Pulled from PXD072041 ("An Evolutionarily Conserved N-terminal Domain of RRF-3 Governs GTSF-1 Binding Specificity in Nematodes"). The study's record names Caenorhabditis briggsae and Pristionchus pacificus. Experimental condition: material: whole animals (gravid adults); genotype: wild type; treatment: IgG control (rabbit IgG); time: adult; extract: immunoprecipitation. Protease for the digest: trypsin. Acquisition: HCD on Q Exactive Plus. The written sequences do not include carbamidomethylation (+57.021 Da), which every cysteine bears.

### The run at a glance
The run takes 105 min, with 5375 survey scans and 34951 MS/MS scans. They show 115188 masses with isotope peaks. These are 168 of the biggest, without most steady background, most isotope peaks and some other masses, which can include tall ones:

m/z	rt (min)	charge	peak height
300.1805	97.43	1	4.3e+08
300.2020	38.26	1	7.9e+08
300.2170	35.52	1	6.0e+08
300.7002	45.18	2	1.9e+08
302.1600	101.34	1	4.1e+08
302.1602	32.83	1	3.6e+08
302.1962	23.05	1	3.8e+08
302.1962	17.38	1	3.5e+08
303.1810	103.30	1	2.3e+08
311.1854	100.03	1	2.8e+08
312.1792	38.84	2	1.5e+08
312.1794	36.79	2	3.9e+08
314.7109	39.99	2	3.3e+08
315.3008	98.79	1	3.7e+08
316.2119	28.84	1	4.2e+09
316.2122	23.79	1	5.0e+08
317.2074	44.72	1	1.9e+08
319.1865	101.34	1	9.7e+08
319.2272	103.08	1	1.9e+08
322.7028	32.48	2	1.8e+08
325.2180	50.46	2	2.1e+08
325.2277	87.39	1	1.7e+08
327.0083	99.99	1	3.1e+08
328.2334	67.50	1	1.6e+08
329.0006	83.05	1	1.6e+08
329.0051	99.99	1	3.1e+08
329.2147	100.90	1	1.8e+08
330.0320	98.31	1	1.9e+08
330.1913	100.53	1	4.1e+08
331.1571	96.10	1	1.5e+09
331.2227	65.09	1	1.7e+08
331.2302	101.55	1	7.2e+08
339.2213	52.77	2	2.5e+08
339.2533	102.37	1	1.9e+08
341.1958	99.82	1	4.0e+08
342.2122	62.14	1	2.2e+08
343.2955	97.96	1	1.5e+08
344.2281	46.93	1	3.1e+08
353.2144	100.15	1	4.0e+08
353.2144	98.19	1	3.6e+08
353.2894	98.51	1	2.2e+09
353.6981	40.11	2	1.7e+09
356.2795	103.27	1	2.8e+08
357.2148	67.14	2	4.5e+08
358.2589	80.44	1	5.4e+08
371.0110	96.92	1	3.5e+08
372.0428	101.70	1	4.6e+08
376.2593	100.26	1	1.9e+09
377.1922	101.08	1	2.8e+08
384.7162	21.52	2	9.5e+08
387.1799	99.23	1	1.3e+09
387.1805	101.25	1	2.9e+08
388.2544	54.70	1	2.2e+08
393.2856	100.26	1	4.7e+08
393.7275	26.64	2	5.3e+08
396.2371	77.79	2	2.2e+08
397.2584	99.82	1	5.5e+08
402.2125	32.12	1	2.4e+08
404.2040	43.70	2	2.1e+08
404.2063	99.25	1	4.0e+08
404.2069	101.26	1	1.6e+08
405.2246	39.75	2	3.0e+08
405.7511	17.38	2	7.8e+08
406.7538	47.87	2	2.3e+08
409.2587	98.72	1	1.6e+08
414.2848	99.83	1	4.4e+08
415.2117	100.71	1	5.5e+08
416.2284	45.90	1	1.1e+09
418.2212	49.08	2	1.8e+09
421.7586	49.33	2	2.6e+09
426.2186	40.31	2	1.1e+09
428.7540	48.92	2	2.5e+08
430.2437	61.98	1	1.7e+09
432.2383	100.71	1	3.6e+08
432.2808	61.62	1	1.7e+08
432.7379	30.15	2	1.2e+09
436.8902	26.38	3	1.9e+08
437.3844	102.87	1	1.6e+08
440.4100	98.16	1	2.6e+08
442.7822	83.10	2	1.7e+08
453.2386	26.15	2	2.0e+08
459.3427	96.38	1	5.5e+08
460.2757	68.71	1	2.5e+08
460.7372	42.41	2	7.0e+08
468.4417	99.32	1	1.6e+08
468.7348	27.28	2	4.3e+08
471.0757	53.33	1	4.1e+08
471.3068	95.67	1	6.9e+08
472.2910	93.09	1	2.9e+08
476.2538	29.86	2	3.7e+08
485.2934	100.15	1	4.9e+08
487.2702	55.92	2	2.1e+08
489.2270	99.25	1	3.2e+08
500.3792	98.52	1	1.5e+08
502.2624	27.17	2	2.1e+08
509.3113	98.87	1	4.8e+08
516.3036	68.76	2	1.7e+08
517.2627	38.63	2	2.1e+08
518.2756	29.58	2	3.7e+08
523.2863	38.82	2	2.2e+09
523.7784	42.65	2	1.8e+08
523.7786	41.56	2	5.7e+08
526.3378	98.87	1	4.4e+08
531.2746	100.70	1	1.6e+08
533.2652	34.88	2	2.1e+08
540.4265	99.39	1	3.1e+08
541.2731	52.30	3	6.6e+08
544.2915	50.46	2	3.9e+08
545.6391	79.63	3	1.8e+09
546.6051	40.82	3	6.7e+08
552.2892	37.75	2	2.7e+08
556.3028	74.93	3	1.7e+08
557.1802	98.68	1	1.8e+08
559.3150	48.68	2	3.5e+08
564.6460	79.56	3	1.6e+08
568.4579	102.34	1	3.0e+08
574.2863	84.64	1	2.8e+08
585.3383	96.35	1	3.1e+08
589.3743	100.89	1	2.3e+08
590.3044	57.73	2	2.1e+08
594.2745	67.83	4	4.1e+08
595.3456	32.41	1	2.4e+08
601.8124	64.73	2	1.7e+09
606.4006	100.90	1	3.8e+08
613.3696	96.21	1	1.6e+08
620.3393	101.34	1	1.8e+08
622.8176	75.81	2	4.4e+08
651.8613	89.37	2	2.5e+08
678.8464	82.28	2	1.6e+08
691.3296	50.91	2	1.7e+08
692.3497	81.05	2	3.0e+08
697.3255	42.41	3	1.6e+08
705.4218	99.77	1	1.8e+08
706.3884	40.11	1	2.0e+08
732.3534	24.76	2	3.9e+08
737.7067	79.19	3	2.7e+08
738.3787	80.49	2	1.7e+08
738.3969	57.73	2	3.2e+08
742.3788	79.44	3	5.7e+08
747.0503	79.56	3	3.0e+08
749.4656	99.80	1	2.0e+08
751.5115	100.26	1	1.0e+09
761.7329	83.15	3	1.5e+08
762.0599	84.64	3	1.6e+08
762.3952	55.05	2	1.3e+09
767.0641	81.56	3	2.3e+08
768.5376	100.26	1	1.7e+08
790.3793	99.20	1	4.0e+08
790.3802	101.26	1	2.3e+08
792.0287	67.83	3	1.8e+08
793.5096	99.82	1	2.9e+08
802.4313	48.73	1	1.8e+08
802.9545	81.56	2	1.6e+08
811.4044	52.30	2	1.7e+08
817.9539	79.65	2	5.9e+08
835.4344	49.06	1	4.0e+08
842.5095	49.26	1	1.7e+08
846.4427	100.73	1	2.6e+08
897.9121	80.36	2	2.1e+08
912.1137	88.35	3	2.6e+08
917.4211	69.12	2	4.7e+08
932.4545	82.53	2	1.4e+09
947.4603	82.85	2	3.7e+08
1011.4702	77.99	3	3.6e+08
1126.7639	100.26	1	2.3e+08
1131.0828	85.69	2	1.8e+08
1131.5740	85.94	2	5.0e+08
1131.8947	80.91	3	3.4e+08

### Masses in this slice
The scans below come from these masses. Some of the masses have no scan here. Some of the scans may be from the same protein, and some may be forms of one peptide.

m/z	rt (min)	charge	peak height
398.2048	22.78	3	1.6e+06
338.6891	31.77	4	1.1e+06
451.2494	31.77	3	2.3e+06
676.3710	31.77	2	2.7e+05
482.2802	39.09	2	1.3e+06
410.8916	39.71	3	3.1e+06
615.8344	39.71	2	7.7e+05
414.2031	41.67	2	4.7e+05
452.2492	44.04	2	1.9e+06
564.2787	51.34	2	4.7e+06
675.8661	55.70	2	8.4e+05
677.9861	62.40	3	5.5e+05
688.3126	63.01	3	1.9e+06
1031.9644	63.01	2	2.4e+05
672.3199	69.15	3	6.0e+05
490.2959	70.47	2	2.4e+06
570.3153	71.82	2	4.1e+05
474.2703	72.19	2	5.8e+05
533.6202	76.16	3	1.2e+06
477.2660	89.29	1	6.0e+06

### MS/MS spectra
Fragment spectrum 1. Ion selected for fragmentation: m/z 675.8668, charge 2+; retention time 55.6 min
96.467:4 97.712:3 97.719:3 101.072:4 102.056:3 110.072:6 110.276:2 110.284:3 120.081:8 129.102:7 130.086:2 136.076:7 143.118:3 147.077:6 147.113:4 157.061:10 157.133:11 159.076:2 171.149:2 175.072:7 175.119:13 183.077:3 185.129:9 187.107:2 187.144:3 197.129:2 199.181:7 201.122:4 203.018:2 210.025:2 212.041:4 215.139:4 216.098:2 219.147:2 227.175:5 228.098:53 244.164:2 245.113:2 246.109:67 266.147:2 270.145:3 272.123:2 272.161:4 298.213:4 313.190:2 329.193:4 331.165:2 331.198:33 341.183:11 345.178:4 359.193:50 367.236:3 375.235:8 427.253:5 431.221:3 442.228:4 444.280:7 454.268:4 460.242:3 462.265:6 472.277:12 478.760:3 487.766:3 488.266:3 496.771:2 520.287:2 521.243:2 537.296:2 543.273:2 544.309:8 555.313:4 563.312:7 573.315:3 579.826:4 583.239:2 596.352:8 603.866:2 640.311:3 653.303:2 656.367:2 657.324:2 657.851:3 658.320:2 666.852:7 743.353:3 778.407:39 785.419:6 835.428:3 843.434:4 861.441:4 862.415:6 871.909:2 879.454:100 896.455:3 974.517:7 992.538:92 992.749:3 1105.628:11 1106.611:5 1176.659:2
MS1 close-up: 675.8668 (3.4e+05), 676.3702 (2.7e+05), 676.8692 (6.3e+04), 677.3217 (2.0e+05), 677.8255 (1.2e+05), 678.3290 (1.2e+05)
Proposed peptide: SSAILTTNTSSLR
Confidence in the match: 99%
Other contenders: none
Source protein: 3-hydroxyacyl-CoA dehydrogenase (WBGene00111319, A0A2A6D013, Pristionchus pacificus)
Identified fragments: y1 = 175.119; y3 = 375.235; y4 = 462.265; y5 = 563.312; y7 = 778.407; y8 = 879.454; y9 = 992.538; y9^2+ = 496.771; y10 = 1105.628; y11 = 1176.659; b2 = 175.072; b3 = 246.109; b4 = 359.193; b5 = 472.277; y8-18 = 861.441; y8-18^2+ = 431.221; y9-18^2+ = 487.766; y10-18^2+ = 544.309; y11-18^2+ = 579.826; b2-18 = 157.061; b3-18 = 228.098; b4-18 = 341.183; b5-18 = 454.268; b6-18 = 555.313; b7-18 = 656.367; a2 = 147.077; a4 = 331.198; a5 = 444.280; int(AI-28) = 157.133; int(SA) = 159.076; int(AI) = 185.129; int(LT-28) = 187.144; int(LT-18) = 197.129; int(IL-28) = 199.181; int(SL) = 201.122; int(LT) = 215.139; int(TN) = 216.098; int(IL) = 227.175; int(SAI) = 272.161; int(AIL) = 298.213; y9-18^2+ isotope = 488.266

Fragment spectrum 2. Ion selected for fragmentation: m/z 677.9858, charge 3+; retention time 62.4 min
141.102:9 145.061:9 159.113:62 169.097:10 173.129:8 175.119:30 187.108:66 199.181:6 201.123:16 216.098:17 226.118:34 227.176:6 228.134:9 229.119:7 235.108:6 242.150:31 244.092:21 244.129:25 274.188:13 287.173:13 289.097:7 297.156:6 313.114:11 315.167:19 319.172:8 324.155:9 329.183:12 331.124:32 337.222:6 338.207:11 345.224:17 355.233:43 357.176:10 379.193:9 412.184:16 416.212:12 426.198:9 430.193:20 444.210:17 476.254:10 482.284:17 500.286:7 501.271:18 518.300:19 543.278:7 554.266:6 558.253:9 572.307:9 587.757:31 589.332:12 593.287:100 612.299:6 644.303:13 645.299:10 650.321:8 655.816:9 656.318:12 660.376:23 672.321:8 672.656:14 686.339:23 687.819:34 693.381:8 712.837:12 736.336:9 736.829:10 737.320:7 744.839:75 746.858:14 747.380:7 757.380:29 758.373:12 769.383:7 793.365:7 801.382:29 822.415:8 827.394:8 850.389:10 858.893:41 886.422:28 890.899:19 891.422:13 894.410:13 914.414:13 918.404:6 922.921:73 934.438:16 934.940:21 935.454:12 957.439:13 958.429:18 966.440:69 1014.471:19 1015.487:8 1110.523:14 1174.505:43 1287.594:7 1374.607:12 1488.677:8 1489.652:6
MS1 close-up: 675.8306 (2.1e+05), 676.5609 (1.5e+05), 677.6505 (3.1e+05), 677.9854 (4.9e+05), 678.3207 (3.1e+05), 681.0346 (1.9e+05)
Proposed peptide: VSGADINSICQEAGM(ox)HAVR with an M+1 precursor
Confidence in the match: 99%
Other contenders: none
Source protein: Rpt-3 (WBGene00278825, A0A454Y1V2, Pristionchus pacificus)
Identified fragments: y1 = 175.119; y2 = 274.188; y3 = 345.224; y4 = 482.284; y6 = 686.339; y7 = 757.380; y7^2+ = 379.193; y8 = 886.422; y9 = 1014.471; y10 = 1174.505; y10^2+ = 587.757; y11 = 1287.594; y11^2+ = 644.303; y12^2+ = 687.819; y13 = 1488.677; y13^2+ = 744.839; y14^2+ = 801.382; y15^2+ = 858.893; y16^2+ = 894.410; y17^2+ = 922.921; y18^2+ = 966.440; b2 = 187.108; b3 = 244.129; b4 = 315.167; b5 = 430.193; b6 = 543.278; y5-17 = 612.299; y7-64 = 693.381; y12-64^2+ = 655.816; y13-64^2+ = 712.837; y14-64^2+ = 769.383; y15-17^2+ = 850.389; y17-17^2+ = 914.414; y18-64^2+ = 934.438; y18-18^2+ = 957.439; b2-18 = 169.097; b3-18 = 226.118; b4-18 = 297.156; b5-18 = 412.184; a2 = 159.113; a4 = 287.173; precursor-64^3+ = 656.318; int(SG) = 145.061; int(SI-28) = 173.129; int(SI) = 201.123; int(SGA) = 216.098; int(IN) = 228.134; int(DI) = 229.119; int(GAD) = 244.092; int(CQ) = 289.097; int(SGAD) = 331.124; int(GADI) = 357.176; y18-64^2+ isotope = 934.940

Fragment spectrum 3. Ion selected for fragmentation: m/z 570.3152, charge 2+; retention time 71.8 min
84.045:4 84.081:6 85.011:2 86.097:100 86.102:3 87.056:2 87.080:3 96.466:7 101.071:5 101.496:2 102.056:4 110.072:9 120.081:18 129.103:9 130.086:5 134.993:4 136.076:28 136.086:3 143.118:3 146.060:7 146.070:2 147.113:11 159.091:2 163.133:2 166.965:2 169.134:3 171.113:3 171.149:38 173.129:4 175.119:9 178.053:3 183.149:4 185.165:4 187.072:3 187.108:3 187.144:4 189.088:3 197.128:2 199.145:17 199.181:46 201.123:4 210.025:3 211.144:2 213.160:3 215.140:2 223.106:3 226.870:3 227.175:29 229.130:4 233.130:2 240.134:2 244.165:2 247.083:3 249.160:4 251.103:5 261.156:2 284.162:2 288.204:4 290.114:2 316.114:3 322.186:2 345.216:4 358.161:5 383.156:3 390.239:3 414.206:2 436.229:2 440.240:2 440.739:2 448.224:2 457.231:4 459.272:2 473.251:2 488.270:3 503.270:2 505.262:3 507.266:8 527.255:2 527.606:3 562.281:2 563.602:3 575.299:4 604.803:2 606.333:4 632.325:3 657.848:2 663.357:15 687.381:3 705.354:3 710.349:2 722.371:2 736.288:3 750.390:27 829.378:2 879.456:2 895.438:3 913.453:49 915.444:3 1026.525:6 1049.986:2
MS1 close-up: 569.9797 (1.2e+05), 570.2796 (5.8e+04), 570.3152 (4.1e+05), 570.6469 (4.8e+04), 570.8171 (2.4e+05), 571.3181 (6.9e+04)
Proposed peptide: ILYSGVANFR
Confidence in the match: 99%
Other contenders: none
Source protein: 3-hydroxyacyl-CoA dehydrogenase (WBGene00111319, A0A2A6D013, Pristionchus pacificus)
Identified fragments: y1 = 175.119; y2 = 322.186; y3 = 436.229; y4 = 507.266; y5 = 606.333; y6 = 663.357; y7 = 750.390; y8 = 913.453; y8^2+ = 457.231; y9 = 1026.525; b2 = 227.175; b3 = 390.239; y8-18 = 895.438; y8-18^2+ = 448.224; y9-17^2+ = 505.262; a2 = 199.181; int(VA-28) = 143.118; int(VA) = 171.113; int(YS-28) = 223.106; int(YS) = 251.103; immonium L/I = 86.097; immonium N = 87.056; immonium F = 120.081; immonium Y = 136.076

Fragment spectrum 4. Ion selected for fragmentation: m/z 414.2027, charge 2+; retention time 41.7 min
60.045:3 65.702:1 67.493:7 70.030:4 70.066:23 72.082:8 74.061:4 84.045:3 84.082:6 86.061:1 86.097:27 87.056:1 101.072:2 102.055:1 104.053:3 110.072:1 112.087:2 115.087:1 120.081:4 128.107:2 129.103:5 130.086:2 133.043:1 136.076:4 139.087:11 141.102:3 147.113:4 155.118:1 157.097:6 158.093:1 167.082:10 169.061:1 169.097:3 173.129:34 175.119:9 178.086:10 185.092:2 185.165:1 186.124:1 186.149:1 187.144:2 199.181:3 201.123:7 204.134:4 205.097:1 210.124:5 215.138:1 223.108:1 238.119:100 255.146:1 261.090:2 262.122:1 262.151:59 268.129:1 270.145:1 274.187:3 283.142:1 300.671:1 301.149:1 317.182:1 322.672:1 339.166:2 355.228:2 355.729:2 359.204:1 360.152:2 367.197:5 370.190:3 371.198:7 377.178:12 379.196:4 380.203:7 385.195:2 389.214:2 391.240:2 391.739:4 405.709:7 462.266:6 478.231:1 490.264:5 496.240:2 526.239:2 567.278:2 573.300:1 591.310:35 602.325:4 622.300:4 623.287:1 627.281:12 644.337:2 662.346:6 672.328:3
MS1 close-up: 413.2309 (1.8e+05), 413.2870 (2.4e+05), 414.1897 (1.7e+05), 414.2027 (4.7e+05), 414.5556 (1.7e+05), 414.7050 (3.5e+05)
Proposed peptide: SLMEYGK
Confidence in the match: 95%
Other contenders: none
Source protein: 3-hydroxyacyl-CoA dehydrogenase (WBGene00111319, A0A2A6D013, Pristionchus pacificus)
Identified fragments: y1 = 147.113; y2 = 204.134; y3 = 367.197; y4 = 496.240; y5 = 627.281; b2 = 201.123; y1-18 = 129.103; y1-17 = 130.086; y2-18 = 186.124; y4-18 = 478.231; a1 = 60.045; a2 = 173.129; immonium E-18 = 84.045; immonium K-17 = 84.082; immonium L/I = 86.097; immonium E = 102.055; immonium M = 104.053; immonium Y = 136.076

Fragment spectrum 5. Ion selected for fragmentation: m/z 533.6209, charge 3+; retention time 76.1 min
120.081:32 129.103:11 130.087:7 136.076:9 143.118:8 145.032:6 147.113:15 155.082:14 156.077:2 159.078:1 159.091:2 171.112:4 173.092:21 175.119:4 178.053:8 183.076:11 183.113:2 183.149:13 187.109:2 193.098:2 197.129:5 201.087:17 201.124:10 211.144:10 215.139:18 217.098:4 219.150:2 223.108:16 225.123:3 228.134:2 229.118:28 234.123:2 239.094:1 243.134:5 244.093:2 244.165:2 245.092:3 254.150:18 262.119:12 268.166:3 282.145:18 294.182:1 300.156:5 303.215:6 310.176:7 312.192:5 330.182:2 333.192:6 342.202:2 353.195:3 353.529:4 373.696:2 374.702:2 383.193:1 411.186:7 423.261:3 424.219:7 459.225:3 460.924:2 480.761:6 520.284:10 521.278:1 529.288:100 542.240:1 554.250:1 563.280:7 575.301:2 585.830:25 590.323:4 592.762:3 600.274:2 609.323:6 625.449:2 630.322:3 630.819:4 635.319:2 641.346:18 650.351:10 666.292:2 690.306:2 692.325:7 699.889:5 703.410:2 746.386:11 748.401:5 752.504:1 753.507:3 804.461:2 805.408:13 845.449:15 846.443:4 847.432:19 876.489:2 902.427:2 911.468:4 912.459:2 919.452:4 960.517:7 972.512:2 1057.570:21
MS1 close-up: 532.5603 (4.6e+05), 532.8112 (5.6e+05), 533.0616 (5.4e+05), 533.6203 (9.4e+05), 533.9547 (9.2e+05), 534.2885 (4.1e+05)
Proposed peptide: EAVELPLTHGELYK
Confidence in the match: 99%
Other contenders: none
Source protein: Rpt-3 (WBGene00278825, A0A454Y1V2, Pristionchus pacificus)
Identified fragments: y1 = 147.113; y2 = 310.176; y3 = 423.261; y5 = 609.323; y6 = 746.386; y6^2+ = 373.696; y7 = 847.432; y7^2+ = 424.219; y8 = 960.517; y8^2+ = 480.761; y9 = 1057.570; y9^2+ = 529.288; y10^2+ = 585.830; y11^2+ = 650.351; y12^2+ = 699.889; b2 = 201.087; b3 = 300.156; y1-18 = 129.103; y1-17 = 130.087; y9-18^2+ = 520.284; y11-18^2+ = 641.346; b2-18 = 183.076; b3-18 = 282.145; b4-18 = 411.186; b9-18 = 972.512; a2 = 173.092; int(AV-28) = 143.118; int(AV) = 171.112; int(LP-28) = 183.149; int(LT-18) = 197.129; int(VE-28) = 201.124; int(LP) = 211.144; int(LT) = 215.139; int(EL-18) = 225.123; int(VE) = 229.118; int(EL) = 243.134; int(PLT-18) = 294.182; int(PLT) = 312.192; int(VEL) = 342.202; int(PLTHGE) = 635.319; immonium Y = 136.076

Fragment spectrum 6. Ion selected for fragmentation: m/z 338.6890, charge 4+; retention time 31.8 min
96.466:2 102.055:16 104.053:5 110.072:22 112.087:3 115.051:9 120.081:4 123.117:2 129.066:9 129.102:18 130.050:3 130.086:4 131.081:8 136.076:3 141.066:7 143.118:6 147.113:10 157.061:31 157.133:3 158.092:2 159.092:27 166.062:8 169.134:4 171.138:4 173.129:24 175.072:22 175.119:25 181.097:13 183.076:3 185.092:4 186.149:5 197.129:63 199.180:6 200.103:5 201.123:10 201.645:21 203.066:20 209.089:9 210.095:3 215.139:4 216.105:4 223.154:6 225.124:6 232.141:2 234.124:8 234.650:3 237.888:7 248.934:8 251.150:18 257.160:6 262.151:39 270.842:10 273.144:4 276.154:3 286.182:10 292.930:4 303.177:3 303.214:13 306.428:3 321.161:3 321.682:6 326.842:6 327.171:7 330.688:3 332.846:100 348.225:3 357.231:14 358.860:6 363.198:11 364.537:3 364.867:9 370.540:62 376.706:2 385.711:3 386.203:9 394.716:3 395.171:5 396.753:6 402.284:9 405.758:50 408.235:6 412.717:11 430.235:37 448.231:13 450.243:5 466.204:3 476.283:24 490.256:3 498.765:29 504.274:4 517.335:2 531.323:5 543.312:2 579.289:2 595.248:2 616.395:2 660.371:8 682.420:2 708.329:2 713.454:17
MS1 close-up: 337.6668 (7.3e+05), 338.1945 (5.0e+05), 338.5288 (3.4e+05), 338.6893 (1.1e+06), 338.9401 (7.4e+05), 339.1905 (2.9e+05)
Proposed peptide: ELLHAQEEVKR
Confidence in the match: 99%
Other contenders: none
Source protein: Rpt-3 (WBGene00278825, A0A454Y1V2, Pristionchus pacificus)
Identified fragments: y1 = 175.119; y2 = 303.214; y3 = 402.284; y3^2+ = 201.645; y4 = 531.323; y5 = 660.371; y5^2+ = 330.688; y6^2+ = 394.716; y7^2+ = 430.235; y8^2+ = 498.765; y8^3+ = 332.846; y9^3+ = 370.540; y10^3+ = 408.235; y10^4+ = 306.428; y1-17 = 158.092; y4-18^2+ = 257.160; y5-18^2+ = 321.682; y6-18^2+ = 385.711; y6-17^2+ = 386.203; y8-17^2+ = 490.256; b2-18 = 225.124; a1 = 102.055; a2 = 215.139; int(LHAQ) = 450.243; int(HAQE) = 466.204; immonium H = 110.072; immonium R-17 = 112.087

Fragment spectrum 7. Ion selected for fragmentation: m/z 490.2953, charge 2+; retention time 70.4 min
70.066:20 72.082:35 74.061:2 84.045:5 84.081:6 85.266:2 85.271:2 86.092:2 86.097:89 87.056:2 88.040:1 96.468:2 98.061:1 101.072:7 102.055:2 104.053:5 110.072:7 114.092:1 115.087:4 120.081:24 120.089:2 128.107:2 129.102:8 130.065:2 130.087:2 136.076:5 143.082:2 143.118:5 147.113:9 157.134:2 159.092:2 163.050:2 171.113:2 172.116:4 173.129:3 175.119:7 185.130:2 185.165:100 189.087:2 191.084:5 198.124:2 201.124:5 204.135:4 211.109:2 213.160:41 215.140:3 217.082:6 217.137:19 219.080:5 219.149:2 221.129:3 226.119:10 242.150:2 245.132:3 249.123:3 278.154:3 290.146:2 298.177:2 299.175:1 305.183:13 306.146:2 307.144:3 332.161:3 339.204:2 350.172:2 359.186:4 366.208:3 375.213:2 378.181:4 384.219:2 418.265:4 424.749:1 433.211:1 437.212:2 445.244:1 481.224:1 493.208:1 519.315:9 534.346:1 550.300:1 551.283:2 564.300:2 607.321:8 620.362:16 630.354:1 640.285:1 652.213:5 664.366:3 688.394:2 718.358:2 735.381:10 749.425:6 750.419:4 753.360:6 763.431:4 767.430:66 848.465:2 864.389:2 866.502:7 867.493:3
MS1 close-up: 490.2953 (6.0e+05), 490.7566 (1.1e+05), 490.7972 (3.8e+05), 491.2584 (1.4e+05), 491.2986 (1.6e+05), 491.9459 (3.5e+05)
Proposed peptide: LVFTTITGK
Confidence in the match: 99%
Other contenders: none
Source protein: Rpt-3 (WBGene00278825, A0A454Y1V2, Pristionchus pacificus)
Identified fragments: y1 = 147.113; y2 = 204.135; y3 = 305.183; y4 = 418.265; y5 = 519.315; y6 = 620.362; y7 = 767.430; y7^2+ = 384.219; y8 = 866.502; b2 = 213.160; y1-18 = 129.102; y1-17 = 130.087; y4-17^2+ = 201.124; y7-18 = 749.425; y7-18^2+ = 375.213; y8-18^2+ = 424.749; a2 = 185.165; int(TI) = 215.140; int(FT-28) = 221.129; int(FT) = 249.123; int(FTT-18) = 332.161; int(FTT) = 350.172; immonium V = 72.082; immonium T = 74.061; immonium K-17 = 84.081; immonium L/I = 86.097; immonium F = 120.081

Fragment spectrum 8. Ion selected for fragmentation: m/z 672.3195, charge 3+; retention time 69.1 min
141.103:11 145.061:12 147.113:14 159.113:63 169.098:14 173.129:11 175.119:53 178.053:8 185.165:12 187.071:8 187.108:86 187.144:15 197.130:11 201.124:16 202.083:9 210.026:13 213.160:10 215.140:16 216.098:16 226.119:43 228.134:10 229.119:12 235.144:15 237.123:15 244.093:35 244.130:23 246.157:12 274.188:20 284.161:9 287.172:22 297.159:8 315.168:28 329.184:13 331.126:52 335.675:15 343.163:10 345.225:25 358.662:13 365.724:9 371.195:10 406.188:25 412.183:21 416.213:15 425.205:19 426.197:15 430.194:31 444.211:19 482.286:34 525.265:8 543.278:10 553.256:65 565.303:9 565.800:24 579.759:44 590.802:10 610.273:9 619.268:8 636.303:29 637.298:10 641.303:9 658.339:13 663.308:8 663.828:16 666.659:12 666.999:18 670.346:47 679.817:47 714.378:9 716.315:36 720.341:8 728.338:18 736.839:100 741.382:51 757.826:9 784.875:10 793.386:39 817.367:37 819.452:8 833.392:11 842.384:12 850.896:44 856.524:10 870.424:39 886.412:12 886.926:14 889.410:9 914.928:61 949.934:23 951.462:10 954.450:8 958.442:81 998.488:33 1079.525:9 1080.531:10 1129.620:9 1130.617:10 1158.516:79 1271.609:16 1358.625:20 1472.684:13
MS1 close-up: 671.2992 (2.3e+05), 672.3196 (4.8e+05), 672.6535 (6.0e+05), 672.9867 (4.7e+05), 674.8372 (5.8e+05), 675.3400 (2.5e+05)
Proposed peptide: VSGADINSICQEAGMHAVR
Confidence in the match: 99%
Other contenders: none
Source protein: Rpt-3 (WBGene00278825, A0A454Y1V2, Pristionchus pacificus)
Identified fragments: y1 = 175.119; y2 = 274.188; y3 = 345.225; y4 = 482.286; y6 = 670.346; y6^2+ = 335.675; y7 = 741.382; y7^2+ = 371.195; y8 = 870.424; y9 = 998.488; y10 = 1158.516; y10^2+ = 579.759; y11 = 1271.609; y11^2+ = 636.303; y12 = 1358.625; y12^2+ = 679.817; y13 = 1472.684; y13^2+ = 736.839; y14^2+ = 793.386; y15^2+ = 850.896; y16^2+ = 886.412; y17^2+ = 914.928; y18^2+ = 958.442; b2 = 187.108; b3 = 244.130; b4 = 315.168; b5 = 430.194; b6 = 543.278; y14-17^2+ = 784.875; y15-17^2+ = 842.384; y18-17^2+ = 949.934; b2-18 = 169.098; b3-18 = 226.119; b4-18 = 297.159; b5-18 = 412.183; b6-18 = 525.265; a2 = 159.113; a4 = 287.172; int(SG) = 145.061; int(SI-28) = 173.129; int(AD) = 187.071; int(SI) = 201.124; int(NS) = 202.083; int(SGA) = 216.098; int(IN) = 228.134; int(DI) = 229.119; int(GAD) = 244.093; int(SGAD) = 331.126; int(DIN) = 343.163

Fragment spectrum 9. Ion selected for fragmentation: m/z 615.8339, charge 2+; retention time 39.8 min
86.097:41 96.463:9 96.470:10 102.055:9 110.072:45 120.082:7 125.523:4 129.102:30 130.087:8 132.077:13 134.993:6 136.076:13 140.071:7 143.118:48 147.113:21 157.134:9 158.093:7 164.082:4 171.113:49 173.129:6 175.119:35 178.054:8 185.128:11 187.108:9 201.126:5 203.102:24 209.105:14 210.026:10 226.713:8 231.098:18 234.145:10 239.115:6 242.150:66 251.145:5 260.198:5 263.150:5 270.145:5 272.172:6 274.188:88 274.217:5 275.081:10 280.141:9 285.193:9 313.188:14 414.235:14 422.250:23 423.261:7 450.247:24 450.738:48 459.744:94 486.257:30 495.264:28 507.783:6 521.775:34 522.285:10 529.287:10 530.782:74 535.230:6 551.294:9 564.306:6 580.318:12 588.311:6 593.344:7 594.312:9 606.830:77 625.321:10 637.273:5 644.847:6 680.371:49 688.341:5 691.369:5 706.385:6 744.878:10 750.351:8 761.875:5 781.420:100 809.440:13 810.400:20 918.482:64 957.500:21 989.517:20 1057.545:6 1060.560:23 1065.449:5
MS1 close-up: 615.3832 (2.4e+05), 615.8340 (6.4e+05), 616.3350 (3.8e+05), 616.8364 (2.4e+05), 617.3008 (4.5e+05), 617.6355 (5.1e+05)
Proposed peptide: AVAAHTSASFIR
Confidence in the match: 99%
Other contenders: none
Source protein: Rpt-3 (WBGene00278825, A0A454Y1V2, Pristionchus pacificus)
Identified fragments: y1 = 175.119; y5 = 593.344; y6 = 680.371; y7 = 781.420; y8 = 918.482; y8^2+ = 459.744; y9 = 989.517; y9^2+ = 495.264; y10 = 1060.560; y10^2+ = 530.782; y11^2+ = 580.318; b2 = 171.113; b3 = 242.150; b4 = 313.188; b5 = 450.247; b6 = 551.294; y1-17 = 158.093; y8-18^2+ = 450.738; y9-18^2+ = 486.257; y10-18^2+ = 521.775; a2 = 143.118; a4 = 285.193; a5 = 422.250; precursor-18^2+ = 606.830; int(AH) = 209.105; int(HT) = 239.115; int(AAH) = 280.141; immonium L/I = 86.097; immonium H = 110.072; immonium F = 120.082

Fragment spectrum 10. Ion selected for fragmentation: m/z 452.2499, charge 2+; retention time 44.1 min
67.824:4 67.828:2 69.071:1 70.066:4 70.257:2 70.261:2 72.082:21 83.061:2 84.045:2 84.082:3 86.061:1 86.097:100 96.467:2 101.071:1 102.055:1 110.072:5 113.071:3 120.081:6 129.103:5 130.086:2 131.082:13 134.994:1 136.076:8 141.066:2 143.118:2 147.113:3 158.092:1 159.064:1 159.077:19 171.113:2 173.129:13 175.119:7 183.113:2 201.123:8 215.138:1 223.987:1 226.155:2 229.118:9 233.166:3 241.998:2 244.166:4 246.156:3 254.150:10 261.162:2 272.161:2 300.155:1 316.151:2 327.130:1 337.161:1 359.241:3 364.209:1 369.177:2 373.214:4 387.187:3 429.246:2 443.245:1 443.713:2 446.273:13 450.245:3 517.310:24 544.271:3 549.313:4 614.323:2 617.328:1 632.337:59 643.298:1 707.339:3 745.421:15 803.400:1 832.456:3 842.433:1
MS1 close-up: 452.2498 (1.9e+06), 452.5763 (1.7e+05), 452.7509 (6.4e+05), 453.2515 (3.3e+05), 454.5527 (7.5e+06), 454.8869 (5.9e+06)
Proposed peptide: ASIDASLAR
Confidence in the match: 99%
Other contenders: none
Source protein: 3-hydroxyacyl-CoA dehydrogenase (WBGene00111319, A0A2A6D013, Pristionchus pacificus)
Identified fragments: y1 = 175.119; y2 = 246.156; y3 = 359.241; y4 = 446.273; y5 = 517.310; y6 = 632.337; y7 = 745.421; y7^2+ = 373.214; y8 = 832.456; b2 = 159.077; b3 = 272.161; b4 = 387.187; y1-17 = 158.092; y4-17 = 429.246; y6-18 = 614.323; y7-18^2+ = 364.209; b2-18 = 141.066; b3-18 = 254.150; b4-18 = 369.177; a2 = 131.082; a3 = 244.166; precursor-18^2+ = 443.245; int(SI-28) = 173.129; int(SI-18) = 183.113; int(SI) = 201.123; int(ID) = 229.118; int(IDA) = 300.155; int(SID) = 316.151; immonium L/I = 86.097

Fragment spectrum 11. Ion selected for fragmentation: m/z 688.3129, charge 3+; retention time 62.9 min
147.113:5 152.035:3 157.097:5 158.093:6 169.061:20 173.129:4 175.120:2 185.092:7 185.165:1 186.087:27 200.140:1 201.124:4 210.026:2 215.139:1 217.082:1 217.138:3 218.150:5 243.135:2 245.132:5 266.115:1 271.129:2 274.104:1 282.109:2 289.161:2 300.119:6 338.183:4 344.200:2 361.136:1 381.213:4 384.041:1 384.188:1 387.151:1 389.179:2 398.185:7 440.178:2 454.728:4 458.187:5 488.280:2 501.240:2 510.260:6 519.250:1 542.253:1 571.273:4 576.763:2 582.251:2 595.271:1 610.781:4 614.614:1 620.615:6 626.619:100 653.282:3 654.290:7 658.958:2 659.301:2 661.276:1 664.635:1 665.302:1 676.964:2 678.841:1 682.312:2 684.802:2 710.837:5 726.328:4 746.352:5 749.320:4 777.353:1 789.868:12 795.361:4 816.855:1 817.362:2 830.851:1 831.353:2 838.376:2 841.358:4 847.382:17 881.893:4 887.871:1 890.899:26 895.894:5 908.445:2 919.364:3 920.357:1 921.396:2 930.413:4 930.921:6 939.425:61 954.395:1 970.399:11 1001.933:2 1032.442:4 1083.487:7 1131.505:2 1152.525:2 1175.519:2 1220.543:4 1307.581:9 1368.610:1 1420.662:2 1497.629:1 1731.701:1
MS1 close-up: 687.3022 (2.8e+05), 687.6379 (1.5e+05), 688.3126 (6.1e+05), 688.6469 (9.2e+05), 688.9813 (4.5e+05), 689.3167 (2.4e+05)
Proposed peptide: ANPSDSAISHIEDTDEYAK
Confidence in the match: 99%
Other contenders: none
Source protein: Rpt-3 (WBGene00278825, A0A454Y1V2, Pristionchus pacificus)
Identified fragments: y1 = 147.113; y2 = 218.150; y3 = 381.213; y4 = 510.260; y6 = 726.328; y7 = 841.358; y8 = 970.399; y9 = 1083.487; y9^2+ = 542.253; y10 = 1220.543; y10^2+ = 610.781; y11 = 1307.581; y11^2+ = 654.290; y12 = 1420.662; y12^2+ = 710.837; y13^2+ = 746.352; y14^2+ = 789.868; y15^2+ = 847.382; y16^2+ = 890.899; y17^2+ = 939.425; y17^3+ = 626.619; y18^3+ = 664.635; b2 = 186.087; y2-18 = 200.140; y2-17 = 201.124; y15-18^2+ = 838.376; y16-18^2+ = 881.893; y17-18^2+ = 930.413; y17-17^2+ = 930.921; b2-17 = 169.061; b3-17 = 266.115; a2 = 158.093; precursor-18^3+ = 682.312; int(PS-28) = 157.097; int(PS) = 185.092; int(IE-28) = 215.139; int(DT) = 217.082; int(IE) = 243.135; int(DSA) = 274.104; int(PSD-18) = 282.109; int(PSD) = 300.119; int(ISH) = 338.183; int(SDSA) = 361.136; int(PSDS) = 387.151; int(PSDSA) = 458.187; int(PSDSAI) = 571.273

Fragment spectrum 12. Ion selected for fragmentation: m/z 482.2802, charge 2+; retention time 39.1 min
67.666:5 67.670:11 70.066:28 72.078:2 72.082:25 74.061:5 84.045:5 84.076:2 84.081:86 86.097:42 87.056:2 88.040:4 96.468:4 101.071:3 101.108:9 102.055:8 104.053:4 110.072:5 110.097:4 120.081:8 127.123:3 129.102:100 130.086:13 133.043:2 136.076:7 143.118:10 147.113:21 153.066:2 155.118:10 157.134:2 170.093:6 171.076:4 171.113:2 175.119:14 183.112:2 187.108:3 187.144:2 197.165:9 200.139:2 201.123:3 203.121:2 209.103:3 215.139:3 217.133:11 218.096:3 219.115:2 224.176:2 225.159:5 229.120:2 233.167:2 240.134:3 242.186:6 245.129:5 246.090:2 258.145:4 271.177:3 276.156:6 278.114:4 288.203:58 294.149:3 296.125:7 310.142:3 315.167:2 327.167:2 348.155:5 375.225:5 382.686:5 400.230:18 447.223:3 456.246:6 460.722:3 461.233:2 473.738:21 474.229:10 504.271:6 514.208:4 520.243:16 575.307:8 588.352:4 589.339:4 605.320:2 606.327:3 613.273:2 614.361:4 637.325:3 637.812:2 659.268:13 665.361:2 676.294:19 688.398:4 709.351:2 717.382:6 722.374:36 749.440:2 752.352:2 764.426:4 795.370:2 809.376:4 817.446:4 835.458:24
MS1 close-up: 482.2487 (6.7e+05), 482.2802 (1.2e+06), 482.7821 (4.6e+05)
Proposed peptide: KLFAEVEK
Confidence in the match: 99%
Other contenders: none
Source protein: 3-hydroxyacyl-CoA dehydrogenase (WBGene00111319, A0A2A6D013, Pristionchus pacificus)
Identified fragments: y1 = 147.113; y2 = 276.156; y3 = 375.225; y4 = 504.271; y5 = 575.307; y6 = 722.374; y7 = 835.458; b2 = 242.186; b5 = 589.339; b6 = 688.398; b7 = 817.446; y1-18 = 129.102; y1-17 = 130.086; y2-18 = 258.145; b2-18 = 224.176; b2-17 = 225.159; a1 = 101.108; int(FAE) = 348.155; int(FAEV) = 447.223; immonium V = 72.082; immonium E-18 = 84.045; immonium K-17 = 84.081; immonium L/I = 86.097; immonium E = 102.055; immonium F = 120.081

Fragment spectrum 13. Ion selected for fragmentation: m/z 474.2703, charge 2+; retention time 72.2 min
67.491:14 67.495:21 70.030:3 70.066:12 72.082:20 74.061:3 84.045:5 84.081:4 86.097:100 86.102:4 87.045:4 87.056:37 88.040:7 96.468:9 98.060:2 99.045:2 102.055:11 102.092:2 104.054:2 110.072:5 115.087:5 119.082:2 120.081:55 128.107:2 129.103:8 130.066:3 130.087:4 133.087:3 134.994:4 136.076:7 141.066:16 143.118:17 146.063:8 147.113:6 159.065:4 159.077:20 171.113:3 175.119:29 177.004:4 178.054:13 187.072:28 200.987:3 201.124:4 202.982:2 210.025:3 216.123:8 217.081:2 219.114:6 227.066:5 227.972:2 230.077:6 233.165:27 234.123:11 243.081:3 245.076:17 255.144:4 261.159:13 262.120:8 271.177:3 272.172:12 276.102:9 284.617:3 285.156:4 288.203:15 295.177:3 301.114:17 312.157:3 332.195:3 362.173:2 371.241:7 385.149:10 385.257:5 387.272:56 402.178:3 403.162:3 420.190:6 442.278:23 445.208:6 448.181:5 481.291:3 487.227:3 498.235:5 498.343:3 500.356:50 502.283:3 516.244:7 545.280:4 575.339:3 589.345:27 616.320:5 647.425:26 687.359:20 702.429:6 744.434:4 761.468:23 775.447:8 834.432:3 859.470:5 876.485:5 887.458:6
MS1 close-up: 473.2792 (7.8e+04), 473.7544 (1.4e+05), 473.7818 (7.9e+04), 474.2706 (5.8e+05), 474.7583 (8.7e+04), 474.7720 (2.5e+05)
Proposed peptide: ADNFIVLR
Confidence in the match: 99%
Other contenders: none
Source protein: Actin-related protein 2/3 complex subunit 4 (WBGene00304349, A0A8R1V5B4, Pristionchus pacificus)
Identified fragments: y1 = 175.119; y2 = 288.203; y3 = 387.272; y4 = 500.356; y5 = 647.425; y6 = 761.468; b2 = 187.072; b3 = 301.114; b4 = 448.181; y2-17 = 271.177; y6-17 = 744.434; y7-17 = 859.470; a2 = 159.077; a4 = 420.190; int(DN) = 230.077; int(FI-28) = 233.165; int(NF-28) = 234.123; int(FI) = 261.159; int(NF) = 262.120; immonium V = 72.082; immonium L/I = 86.097; immonium N = 87.056; immonium D = 88.040; immonium F = 120.081

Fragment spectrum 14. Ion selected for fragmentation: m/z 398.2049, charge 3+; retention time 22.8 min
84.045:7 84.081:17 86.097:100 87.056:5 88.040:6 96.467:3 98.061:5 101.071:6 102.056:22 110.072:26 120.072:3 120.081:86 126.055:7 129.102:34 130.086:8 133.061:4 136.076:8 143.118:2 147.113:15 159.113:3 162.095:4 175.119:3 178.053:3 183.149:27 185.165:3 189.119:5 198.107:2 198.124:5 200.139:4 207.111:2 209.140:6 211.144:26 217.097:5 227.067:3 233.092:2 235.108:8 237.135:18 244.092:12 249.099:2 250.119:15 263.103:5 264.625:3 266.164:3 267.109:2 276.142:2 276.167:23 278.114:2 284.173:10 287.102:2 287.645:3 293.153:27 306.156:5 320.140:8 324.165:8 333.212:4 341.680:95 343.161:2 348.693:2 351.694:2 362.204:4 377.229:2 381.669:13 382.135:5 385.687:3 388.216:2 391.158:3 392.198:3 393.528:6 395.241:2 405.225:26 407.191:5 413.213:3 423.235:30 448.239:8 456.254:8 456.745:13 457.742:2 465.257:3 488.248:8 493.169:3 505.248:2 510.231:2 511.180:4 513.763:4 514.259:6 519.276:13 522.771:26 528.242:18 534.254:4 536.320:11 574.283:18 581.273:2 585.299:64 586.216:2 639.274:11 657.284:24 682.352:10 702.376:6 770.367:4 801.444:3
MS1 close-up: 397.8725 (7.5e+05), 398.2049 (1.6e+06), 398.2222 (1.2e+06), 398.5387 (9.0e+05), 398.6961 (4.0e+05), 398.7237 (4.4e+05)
Proposed peptide: HVSVLEDEHK
Confidence in the match: 99%
Other contenders: none
Source protein: Rhr-1 (WBGene00098937, A0A2A6C074, Pristionchus pacificus)
Identified fragments: y1 = 147.113; y2 = 284.173; y3 = 413.213; y3^2+ = 207.111; y4 = 528.242; y4^2+ = 264.625; y5 = 657.284; y6 = 770.367; y6^2+ = 385.687; b2 = 237.135; b3 = 324.165; b4 = 423.235; b5 = 536.320; y1-18 = 129.102; y1-17 = 130.086; y2-18 = 266.164; y3-18^2+ = 198.107; y4-18 = 510.231; y5-18 = 639.274; y5-18^2+ = 320.140; b3-18 = 306.156; b4-18 = 405.225; a2 = 209.140; a4 = 395.241; precursor-18^3+ = 392.198; int(DEH) = 382.135; int(EDEH) = 511.180; immonium E-18 = 84.045; immonium K-17 = 84.081; immonium L/I = 86.097; immonium D = 88.040; immonium E = 102.056; immonium H = 110.072

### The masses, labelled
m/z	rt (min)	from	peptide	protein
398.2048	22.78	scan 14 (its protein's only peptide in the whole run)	HVSVLEDEHK	Rhr-1 (A0A2A6C074) (rests on one peptide)
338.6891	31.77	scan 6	ELLHAQEEVKR	Rpt-3 (A0A454Y1V2)
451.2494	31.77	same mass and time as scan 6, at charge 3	ELLHAQEEVKR	Rpt-3 (A0A454Y1V2)
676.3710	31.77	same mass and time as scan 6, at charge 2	ELLHAQEEVKR	Rpt-3 (A0A454Y1V2)
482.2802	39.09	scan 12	KLFAEVEK	3-hydroxyacyl-CoA dehydrogenase (A0A2A6D013)
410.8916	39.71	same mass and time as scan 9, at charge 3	AVAAHTSASFIR	Rpt-3 (A0A454Y1V2)
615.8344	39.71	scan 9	AVAAHTSASFIR	Rpt-3 (A0A454Y1V2)
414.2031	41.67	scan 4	SLMEYGK	3-hydroxyacyl-CoA dehydrogenase (A0A2A6D013)
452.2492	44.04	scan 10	ASIDASLAR	3-hydroxyacyl-CoA dehydrogenase (A0A2A6D013)
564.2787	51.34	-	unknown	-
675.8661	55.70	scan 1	SSAILTTNTSSLR	3-hydroxyacyl-CoA dehydrogenase (A0A2A6D013)
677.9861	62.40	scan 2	VSGADINSICQEAGM(ox)HAVR with an M+1 precursor	Rpt-3 (A0A454Y1V2)
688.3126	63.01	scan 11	ANPSDSAISHIEDTDEYAK	Rpt-3 (A0A454Y1V2)
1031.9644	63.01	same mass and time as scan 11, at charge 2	ANPSDSAISHIEDTDEYAK	Rpt-3 (A0A454Y1V2)
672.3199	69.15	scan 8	VSGADINSICQEAGMHAVR	Rpt-3 (A0A454Y1V2)
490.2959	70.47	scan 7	LVFTTITGK	Rpt-3 (A0A454Y1V2)
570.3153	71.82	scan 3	ILYSGVANFR	3-hydroxyacyl-CoA dehydrogenase (A0A2A6D013)
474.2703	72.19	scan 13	ADNFIVLR	Actin-related protein 2/3 complex subunit 4 (A0A8R1V5B4)
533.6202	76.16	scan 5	EAVELPLTHGELYK	Rpt-3 (A0A454Y1V2)
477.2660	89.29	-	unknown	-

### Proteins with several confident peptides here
- Scans 1, 3, 4, 10 and 12: 5 peptides of 3-hydroxyacyl-CoA dehydrogenase (WBGene00111319, A0A2A6D013, Pristionchus pacificus). These scans cover residues 507-516, 1119-1127, 1169-1176, 1180-1192 and 1236-1242 of its 1354 residues.
- Scans 2, 5, 6, 7, 8, 9 and 11: 6 peptides of Rpt-3 (WBGene00278825, A0A454Y1V2, Pristionchus pacificus). These scans cover residues 19-37, 65-75, 173-186, 212-223, 337-345 and 364-382 of its 412 residues.